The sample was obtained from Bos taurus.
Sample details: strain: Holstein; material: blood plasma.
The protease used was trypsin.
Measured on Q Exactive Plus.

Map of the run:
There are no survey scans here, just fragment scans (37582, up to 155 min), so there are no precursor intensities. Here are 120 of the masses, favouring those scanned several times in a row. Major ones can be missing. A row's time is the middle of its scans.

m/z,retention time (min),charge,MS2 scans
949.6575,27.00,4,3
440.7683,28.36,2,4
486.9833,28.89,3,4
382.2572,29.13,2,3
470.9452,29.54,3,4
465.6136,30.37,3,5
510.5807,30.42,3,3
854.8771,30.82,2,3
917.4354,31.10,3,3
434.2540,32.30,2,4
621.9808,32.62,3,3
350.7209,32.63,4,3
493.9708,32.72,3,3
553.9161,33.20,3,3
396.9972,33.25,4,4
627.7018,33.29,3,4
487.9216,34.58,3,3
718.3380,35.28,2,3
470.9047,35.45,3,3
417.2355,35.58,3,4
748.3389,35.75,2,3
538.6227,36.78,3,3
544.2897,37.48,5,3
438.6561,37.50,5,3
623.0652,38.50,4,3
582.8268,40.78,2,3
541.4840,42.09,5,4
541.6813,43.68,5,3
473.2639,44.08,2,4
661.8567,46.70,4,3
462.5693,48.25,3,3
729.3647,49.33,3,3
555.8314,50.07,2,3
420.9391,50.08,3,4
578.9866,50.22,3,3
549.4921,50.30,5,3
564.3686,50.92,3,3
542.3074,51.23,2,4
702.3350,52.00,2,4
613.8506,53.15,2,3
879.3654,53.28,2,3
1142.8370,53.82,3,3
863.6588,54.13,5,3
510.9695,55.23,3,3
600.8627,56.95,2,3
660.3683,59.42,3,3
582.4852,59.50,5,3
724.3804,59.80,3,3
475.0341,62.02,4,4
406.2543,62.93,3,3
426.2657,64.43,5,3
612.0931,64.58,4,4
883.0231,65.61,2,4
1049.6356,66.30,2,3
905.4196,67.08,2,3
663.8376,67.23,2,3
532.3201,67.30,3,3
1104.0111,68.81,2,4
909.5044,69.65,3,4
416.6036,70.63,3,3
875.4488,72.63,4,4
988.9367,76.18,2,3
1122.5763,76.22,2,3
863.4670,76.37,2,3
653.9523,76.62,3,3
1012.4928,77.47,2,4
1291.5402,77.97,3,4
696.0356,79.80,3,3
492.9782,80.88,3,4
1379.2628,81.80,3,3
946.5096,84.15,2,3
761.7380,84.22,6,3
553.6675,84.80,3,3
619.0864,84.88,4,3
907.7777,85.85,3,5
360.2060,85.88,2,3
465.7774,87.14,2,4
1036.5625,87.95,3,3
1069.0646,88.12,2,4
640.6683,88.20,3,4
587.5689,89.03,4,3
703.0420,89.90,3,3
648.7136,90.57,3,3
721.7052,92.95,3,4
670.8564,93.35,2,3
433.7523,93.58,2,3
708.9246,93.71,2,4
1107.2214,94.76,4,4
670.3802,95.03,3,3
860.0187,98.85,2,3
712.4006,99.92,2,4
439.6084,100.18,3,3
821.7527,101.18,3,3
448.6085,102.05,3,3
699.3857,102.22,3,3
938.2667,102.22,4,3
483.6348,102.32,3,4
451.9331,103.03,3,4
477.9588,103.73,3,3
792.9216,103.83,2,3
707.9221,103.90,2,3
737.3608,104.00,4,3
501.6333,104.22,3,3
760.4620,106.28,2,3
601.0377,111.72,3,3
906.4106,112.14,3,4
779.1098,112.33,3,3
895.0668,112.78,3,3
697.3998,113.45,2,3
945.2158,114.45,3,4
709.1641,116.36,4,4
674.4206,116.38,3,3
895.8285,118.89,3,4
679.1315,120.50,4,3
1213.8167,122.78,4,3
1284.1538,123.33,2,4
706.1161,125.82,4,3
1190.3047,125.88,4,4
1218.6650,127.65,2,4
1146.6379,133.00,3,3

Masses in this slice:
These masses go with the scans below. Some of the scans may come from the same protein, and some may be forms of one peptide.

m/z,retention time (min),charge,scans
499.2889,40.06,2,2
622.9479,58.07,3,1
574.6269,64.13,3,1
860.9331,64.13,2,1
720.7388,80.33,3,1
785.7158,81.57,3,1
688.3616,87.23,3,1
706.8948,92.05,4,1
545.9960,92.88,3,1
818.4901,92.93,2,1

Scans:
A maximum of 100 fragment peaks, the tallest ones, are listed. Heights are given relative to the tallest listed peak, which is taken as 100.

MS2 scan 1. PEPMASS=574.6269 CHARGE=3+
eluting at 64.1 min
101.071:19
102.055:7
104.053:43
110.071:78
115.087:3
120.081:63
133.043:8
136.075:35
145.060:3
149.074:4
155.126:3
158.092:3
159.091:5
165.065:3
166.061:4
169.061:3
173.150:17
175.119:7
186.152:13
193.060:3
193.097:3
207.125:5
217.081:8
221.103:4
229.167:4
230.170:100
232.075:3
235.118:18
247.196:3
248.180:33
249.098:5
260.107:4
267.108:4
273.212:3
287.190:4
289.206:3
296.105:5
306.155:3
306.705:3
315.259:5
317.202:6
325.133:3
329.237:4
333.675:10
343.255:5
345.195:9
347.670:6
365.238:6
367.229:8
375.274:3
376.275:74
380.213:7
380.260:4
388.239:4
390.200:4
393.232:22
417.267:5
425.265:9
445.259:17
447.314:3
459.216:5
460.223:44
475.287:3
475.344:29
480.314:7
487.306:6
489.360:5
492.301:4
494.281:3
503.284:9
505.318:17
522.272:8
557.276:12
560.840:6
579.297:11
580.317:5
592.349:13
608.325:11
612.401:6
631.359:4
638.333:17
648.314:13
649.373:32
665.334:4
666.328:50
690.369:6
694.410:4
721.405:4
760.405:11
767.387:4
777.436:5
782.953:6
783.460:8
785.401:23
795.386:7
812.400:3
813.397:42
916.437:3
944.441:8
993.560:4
Ion assignments: 376.275 (y1); 505.318 (y2); 592.349 (y3); 649.373 (y4); 777.436 (y5); 393.232 (b1); 522.272 (b2); 579.297 (b3); 666.328 (b4); 813.397 (b5); 944.441 (b6); 487.306 (y2-18); 631.359 (y4-18); 760.405 (y5-17); 380.213 (y5-18^2+); 648.314 (b4-18); 795.386 (b5-18); 365.238 (a1); 494.281 (a2); 638.333 (a4); 785.401 (a5); 916.437 (a6); 101.071 (Imm-Q); 102.055 (Imm-E); 104.053 (Imm-M); 120.081 (Imm-F); 136.075 (Imm-Y); 230.170 (tag ion)
Call: [+229.1629]-YEGSFMQGSEK[+229.1629] selected as M+1 (firm)
Protein: Complement component C6 (C6, Q29RU4)

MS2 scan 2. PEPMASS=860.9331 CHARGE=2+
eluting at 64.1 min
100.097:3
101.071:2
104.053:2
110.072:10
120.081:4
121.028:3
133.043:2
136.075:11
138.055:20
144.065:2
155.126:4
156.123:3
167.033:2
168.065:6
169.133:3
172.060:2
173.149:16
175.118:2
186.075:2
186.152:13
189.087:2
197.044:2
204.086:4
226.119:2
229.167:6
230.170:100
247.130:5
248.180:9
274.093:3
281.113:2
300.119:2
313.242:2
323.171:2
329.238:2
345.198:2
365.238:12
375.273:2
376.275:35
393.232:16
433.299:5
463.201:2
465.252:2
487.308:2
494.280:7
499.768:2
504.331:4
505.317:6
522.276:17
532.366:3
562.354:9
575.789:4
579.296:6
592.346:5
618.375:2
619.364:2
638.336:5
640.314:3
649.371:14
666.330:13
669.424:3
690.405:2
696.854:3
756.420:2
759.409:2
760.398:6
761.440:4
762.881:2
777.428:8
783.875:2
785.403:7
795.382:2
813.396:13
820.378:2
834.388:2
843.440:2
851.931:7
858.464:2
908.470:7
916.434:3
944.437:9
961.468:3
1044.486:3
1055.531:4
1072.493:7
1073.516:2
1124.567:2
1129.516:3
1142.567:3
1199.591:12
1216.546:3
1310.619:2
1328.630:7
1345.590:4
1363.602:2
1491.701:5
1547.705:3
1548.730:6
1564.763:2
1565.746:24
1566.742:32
Ion assignments: 376.275 (y1); 505.317 (y2); 592.346 (y3); 649.371 (y4); 777.428 (y5); 908.470 (y6); 1055.531 (y7); 1142.567 (y8); 1199.591 (y9); 1328.630 (y10); 393.232 (b1); 522.276 (b2); 579.296 (b3); 666.330 (b4); 813.396 (b5); 944.437 (b6); 1072.493 (b7); 1129.516 (b8); 1216.546 (b9); 1345.590 (b10); 487.308 (y2-18); 760.398 (y5-17); 1124.567 (y8-18); 1310.619 (y10-18); 795.382 (b5-18); 365.238 (a1); 494.280 (a2); 638.336 (a4); 785.403 (a5); 851.931 (prec-18^2+); 101.071 (Imm-Q); 104.053 (Imm-M); 120.081 (Imm-F); 136.075 (Imm-Y); 230.170 (tag ion)
Call: [+229.1629]-YEGSFMQGSEK[+229.1629] (firm)
Protein: Complement component C6 (C6, Q29RU4)

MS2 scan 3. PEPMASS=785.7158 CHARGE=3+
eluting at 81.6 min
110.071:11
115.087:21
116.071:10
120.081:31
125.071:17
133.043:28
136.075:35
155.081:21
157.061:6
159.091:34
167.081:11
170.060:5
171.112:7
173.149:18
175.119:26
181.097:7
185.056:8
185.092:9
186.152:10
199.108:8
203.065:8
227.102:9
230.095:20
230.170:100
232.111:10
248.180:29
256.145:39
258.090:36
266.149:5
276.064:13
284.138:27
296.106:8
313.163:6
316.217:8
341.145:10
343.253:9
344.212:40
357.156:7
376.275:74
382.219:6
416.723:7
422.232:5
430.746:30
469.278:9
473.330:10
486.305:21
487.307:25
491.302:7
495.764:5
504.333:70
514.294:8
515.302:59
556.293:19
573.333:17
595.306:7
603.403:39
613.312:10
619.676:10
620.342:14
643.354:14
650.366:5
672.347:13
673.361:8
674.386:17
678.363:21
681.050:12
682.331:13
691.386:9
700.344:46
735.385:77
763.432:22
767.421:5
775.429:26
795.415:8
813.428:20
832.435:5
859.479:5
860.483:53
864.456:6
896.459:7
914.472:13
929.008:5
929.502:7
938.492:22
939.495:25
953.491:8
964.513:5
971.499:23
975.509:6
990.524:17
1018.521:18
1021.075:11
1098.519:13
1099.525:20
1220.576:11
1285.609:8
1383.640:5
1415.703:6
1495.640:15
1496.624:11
Ion assignments: 376.275 (y1); 504.333 (y2); 603.403 (y3); 763.432 (y4); 382.219 (y4^2+); 860.483 (y5); 430.746 (y5^2+); 975.509 (y6); 343.253 (b1); 515.302 (b3); 678.363 (b4); 735.385 (b5); 832.435 (b6); 1018.521 (b7); 1220.576 (b9); 1495.640 (b11); 422.232 (y5-17^2+); 487.307 (a3); 650.366 (a4); 990.524 (a7); 357.156 (int. PC[+57.0215]V); 133.043 (Imm-C(cam)); 136.075 (Imm-Y); 159.091 (Imm-W); 230.170 (tag ion)
Call: [+229.1629]-LGDYGPWSDC[+57.0215]DPC[+57.0215]VQK[+229.1629] (good)
Protein: Complement component C6 (C6, Q29RU4)

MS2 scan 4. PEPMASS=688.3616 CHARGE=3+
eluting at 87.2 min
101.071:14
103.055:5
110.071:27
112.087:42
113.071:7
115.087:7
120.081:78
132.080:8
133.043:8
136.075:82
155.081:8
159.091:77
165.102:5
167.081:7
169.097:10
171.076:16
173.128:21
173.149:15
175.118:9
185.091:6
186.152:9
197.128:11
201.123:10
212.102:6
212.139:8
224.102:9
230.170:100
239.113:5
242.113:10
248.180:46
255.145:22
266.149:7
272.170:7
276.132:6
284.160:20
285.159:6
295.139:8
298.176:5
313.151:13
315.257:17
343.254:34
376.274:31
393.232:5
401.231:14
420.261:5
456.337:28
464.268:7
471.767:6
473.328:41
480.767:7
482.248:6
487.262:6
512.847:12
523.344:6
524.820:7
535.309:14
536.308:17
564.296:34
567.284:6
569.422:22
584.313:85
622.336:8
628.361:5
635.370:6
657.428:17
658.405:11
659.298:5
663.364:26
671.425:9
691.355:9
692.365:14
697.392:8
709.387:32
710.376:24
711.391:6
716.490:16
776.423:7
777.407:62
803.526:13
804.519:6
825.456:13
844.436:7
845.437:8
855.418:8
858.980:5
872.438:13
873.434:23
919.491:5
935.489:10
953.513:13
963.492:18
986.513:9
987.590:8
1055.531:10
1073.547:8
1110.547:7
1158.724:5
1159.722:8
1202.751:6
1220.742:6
Ion assignments: 175.118 (y1); 272.170 (y2); 487.262 (y5); 584.313 (y6); 697.392 (y7); 825.456 (y8); 953.513 (y9); 401.231 (b2); 564.296 (b3); 663.364 (b4); 777.407 (b5); 963.492 (b6); 1110.547 (b7); 255.145 (y2-17); 567.284 (y6-17); 635.370 (a4); 935.489 (a6); 224.102 (int. PGS-18); 242.113 (int. PGS); 313.151 (int. PGSA); 101.071 (Imm-Q); 112.087 (Imm-R-17); 120.081 (Imm-F); 136.075 (Imm-Y); 159.091 (Imm-W); 230.170 (tag ion)
Call: [+229.1629]-GNYVNWFQQIPGSAPR (firm)
Protein: Ig lamda chain variable region (A0A6B9SCV7)

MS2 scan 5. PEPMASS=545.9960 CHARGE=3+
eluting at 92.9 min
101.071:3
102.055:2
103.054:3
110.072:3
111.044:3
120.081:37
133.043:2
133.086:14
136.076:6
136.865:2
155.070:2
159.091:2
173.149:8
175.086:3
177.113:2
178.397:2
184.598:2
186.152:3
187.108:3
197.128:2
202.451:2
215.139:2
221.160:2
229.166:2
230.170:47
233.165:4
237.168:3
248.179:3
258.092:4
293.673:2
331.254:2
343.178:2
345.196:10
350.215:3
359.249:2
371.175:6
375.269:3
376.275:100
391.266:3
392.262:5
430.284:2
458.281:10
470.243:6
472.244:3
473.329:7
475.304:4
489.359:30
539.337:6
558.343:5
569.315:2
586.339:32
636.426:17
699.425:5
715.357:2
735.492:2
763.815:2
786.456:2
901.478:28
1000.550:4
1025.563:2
Ion assignments: 376.275 (y1); 489.359 (y2); 636.426 (y3); 735.492 (y4); 345.196 (b1); 458.281 (b2); 586.339 (b3); 699.425 (b4); 786.456 (b5); 901.478 (b6); 1000.550 (b7); 359.249 (y1-17); 569.315 (b3-17); 430.284 (a2); 558.343 (a3); 101.071 (Imm-Q); 120.081 (Imm-F); 230.170 (tag ion)
Call: [+229.1629]-DLQLSDVFLK[+229.1629] (firm)
Protein: Complement component C6 (C6, Q29RU4)

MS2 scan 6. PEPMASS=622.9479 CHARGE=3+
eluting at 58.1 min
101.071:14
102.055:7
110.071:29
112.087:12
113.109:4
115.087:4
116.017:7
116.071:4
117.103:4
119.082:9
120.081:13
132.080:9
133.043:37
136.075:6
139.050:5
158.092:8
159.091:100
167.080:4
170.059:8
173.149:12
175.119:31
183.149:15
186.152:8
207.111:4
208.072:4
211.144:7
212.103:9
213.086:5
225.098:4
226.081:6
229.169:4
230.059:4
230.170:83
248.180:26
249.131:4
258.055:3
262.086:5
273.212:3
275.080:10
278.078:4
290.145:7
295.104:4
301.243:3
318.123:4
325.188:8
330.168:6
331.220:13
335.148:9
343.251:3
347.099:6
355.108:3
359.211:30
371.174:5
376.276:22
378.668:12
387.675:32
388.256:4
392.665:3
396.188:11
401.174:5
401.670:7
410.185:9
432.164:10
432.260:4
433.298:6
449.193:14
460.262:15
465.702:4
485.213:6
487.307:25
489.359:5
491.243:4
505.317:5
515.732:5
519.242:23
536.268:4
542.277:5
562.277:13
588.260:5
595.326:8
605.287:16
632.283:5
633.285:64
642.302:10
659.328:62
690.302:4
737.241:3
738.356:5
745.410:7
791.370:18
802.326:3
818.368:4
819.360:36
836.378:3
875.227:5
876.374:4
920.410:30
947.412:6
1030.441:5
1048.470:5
Ion assignments: 175.119 (y1); 335.148 (y2); 449.193 (y3); 225.098 (y3^2+); 562.277 (y4); 659.328 (y5); 330.168 (y5^2+); 410.185 (y6^2+); 920.410 (y7); 359.211 (b1); 519.242 (b2); 633.285 (b3); 819.360 (b4); 1048.470 (b6); 158.092 (y1-17); 318.123 (y2-17); 432.164 (y3-17); 642.302 (y5-17); 401.670 (y6-17^2+); 515.732 (y8-18^2+); 331.220 (a1); 491.243 (a2); 605.287 (a3); 791.370 (a4); 183.149 (int. PI-28); 211.144 (int. PI); 262.086 (int. TC[+57.0215]); 275.080 (int. C[+57.0215]N); 325.188 (int. PIN); 371.174 (int. C[+57.0215]PI); 485.213 (int. C[+57.0215]PIN); 101.071 (Imm-Q); 102.055 (Imm-E); 112.087 (Imm-R-17); 133.043 (Imm-C(cam)); 159.091 (Imm-W); 230.170 (tag ion)
Call: [+229.1629]-EC[+57.0215]NWQTC[+57.0215]PINC[+57.0215]R (firm)
Protein: Complement component C6 (C6, Q29RU4)

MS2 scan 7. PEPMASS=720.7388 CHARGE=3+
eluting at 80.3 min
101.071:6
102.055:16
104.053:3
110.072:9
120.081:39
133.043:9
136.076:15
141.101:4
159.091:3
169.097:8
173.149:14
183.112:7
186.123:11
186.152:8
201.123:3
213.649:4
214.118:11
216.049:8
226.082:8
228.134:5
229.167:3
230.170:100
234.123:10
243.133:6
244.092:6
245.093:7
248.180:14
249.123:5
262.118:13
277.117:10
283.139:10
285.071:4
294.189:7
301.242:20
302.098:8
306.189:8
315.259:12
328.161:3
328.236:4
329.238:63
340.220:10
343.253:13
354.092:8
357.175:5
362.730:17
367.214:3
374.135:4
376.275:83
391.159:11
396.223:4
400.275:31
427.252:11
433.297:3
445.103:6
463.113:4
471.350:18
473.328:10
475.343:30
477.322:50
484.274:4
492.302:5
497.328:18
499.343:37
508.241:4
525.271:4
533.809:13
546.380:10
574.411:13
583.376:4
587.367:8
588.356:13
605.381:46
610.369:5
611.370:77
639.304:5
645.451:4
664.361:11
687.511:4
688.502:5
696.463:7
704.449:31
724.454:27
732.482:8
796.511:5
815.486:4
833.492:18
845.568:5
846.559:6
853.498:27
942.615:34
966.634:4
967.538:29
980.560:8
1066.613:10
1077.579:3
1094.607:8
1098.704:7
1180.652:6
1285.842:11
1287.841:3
Ion assignments: 376.275 (y1); 477.322 (y2); 605.381 (y3); 704.449 (y4); 833.492 (y5); 980.560 (y6); 1094.607 (y7); 329.238 (b1); 497.328 (b3); 611.370 (b4); 724.454 (b5); 853.498 (b6); 967.538 (b7); 1066.613 (b8); 1180.652 (b9); 587.367 (y3-18); 588.356 (y3-17); 294.189 (y3-18^2+); 815.486 (y5-18); 1077.579 (y7-17); 301.242 (a1); 583.376 (a4); 696.463 (a5); 141.101 (int. PA-28); 169.097 (int. PA); 186.123 (int. NV-28); 214.118 (int. NV); 226.082 (int. EN-18); 228.134 (int. NL); 234.123 (int. NF-28); 243.133 (int. LE); 244.092 (int. EN); 249.123 (int. FE-28); 262.118 (int. NF); 277.117 (int. FE); 283.139 (int. PAN); 328.161 (int. NVN); 357.175 (int. NLE); 391.159 (int. NFE); 396.223 (int. PANL); 639.304 (int. PANLEN); 101.071 (Imm-Q); 102.055 (Imm-E); 120.081 (Imm-F); 230.170 (tag ion)
Call: [+229.1629]-VPANLENVNFEVQTK[+229.1629] (firm)
Protein: Complement component C6 (C6, Q29RU4)

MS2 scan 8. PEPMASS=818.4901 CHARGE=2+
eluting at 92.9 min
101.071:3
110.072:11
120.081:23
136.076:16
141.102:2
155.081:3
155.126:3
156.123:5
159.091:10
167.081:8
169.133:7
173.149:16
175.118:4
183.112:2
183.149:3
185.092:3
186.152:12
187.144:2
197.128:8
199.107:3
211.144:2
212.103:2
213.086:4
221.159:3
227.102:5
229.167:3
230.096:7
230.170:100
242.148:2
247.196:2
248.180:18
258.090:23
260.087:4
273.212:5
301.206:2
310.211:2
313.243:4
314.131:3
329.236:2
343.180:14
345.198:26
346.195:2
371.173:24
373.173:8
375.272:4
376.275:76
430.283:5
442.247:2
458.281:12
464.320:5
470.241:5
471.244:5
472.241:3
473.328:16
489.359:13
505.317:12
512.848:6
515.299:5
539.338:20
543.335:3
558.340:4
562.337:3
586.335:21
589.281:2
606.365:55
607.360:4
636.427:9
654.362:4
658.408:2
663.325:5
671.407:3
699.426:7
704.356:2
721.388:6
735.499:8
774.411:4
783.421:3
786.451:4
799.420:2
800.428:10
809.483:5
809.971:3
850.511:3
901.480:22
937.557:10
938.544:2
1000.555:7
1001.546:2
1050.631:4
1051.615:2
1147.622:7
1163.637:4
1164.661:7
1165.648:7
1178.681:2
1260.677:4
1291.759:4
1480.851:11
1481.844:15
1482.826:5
The same neutral mass as scan 5, at another charge and at about the same time. The peaks in common include scan 5's b4, b5, b6, b7, y1, y2, y3 and y4.
Ion assignments: 376.275 (y1); 489.359 (y2); 636.427 (y3); 735.499 (y4); 850.511 (y5); 937.557 (y6); 1050.631 (y7); 1178.681 (y8); 1291.759 (y9); 345.198 (b1); 458.281 (b2); 586.335 (b3); 699.426 (b4); 786.451 (b5); 901.480 (b6); 1000.555 (b7); 1147.622 (b8); 430.283 (a2); 558.340 (a3); 809.483 (prec-18^2+); 809.971 (prec-17^2+); 101.071 (Imm-Q); 120.081 (Imm-F); 230.170 (tag ion)
Call: [+229.1629]-DLQLSDVFLK[+229.1629] (firm)
Protein: Complement component C6 (C6, Q29RU4)

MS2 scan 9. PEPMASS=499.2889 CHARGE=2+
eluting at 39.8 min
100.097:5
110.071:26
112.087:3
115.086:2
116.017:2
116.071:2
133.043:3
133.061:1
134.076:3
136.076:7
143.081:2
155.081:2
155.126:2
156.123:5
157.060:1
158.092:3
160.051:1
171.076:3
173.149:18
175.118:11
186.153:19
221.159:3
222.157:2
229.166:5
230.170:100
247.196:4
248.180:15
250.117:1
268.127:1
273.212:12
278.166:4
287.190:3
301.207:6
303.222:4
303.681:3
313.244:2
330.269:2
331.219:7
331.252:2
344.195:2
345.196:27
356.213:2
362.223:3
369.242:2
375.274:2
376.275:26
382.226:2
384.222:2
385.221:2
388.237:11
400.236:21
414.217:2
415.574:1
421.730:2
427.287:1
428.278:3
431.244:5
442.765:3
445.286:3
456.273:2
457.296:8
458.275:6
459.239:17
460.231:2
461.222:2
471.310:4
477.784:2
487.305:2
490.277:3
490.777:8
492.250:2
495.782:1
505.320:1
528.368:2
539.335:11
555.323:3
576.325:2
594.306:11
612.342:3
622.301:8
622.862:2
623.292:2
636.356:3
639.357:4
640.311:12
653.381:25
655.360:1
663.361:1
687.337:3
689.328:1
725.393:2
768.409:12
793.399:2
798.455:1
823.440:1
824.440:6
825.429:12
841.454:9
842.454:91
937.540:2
Ion assignments: none
Call: unassigned

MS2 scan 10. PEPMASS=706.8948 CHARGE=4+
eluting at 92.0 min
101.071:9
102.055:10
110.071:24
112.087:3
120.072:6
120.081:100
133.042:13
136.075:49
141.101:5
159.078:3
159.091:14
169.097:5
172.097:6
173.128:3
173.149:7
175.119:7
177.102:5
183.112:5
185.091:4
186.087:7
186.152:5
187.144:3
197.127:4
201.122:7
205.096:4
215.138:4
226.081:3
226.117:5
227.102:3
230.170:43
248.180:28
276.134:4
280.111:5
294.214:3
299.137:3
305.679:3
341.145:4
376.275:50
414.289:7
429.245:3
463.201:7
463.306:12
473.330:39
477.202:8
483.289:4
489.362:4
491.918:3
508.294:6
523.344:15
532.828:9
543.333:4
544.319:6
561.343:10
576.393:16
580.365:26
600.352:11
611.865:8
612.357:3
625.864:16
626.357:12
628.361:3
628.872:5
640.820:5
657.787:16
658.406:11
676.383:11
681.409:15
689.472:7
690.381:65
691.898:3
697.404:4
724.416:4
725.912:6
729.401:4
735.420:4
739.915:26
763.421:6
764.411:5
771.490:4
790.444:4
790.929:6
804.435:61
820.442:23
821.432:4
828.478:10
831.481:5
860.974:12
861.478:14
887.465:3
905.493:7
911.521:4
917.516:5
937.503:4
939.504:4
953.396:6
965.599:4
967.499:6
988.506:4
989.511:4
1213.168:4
Ion assignments: 376.275 (y1); 523.344 (y2); 580.365 (y3); 681.409 (y4); 828.478 (y5); 988.506 (y6); 294.214 (b1^2+); 965.599 (b4); 483.289 (b4^2+); 532.828 (b5^2+); 561.343 (b6^2+); 625.864 (b7^2+); 690.381 (b8^2+); 739.915 (b9^2+); 804.435 (b10^2+); 860.974 (b11^2+); 917.516 (b12^2+); 159.078 (int. TG); 177.102 (int. GF-28); 205.096 (int. GF); 101.071 (Imm-Q); 102.055 (Imm-E); 120.081 (Imm-F); 133.042 (Imm-C(cam)); 136.075 (Imm-Y); 230.170 (tag ion); 861.478 (b11^2+ M+1); 989.511 (y6 M+1)
Call: [+229.1629]-K[+229.1629]QYSVGEEVEILC[+57.0215]FTGFK[+229.1629] selected as M+3 (firm)
Protein: Complement component C6 (C6, Q29RU4)

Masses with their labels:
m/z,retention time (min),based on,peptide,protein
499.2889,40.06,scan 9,unknown,-
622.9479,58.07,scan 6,[+229.1629]-EC[+57.0215]NWQTC[+57.0215]PINC[+57.0215]R,C6
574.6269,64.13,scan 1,[+229.1629]-YEGSFMQGSEK[+229.1629] selected as M+1,C6
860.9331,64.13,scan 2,[+229.1629]-YEGSFMQGSEK[+229.1629],C6
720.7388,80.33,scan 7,[+229.1629]-VPANLENVNFEVQTK[+229.1629],C6
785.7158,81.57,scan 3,[+229.1629]-LGDYGPWSDC[+57.0215]DPC[+57.0215]VQK[+229.1629],C6
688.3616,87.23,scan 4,[+229.1629]-GNYVNWFQQIPGSAPR,Ig lamda chain variable region (A0A6B9SCV7)
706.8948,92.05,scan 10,[+229.1629]-K[+229.1629]QYSVGEEVEILC[+57.0215]FTGFK[+229.1629] selected as M+3,C6
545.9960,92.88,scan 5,[+229.1629]-DLQLSDVFLK[+229.1629],C6
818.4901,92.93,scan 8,[+229.1629]-DLQLSDVFLK[+229.1629],C6

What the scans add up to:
- Scans 1, 2, 3, 5, 6, 7, 8 and 10: 6 peptides of Complement component C6 (C6, Q29RU4). These scans cover residues 72-99, 232-246, 331-340, 429-439 and 660-677 of its 932 residues.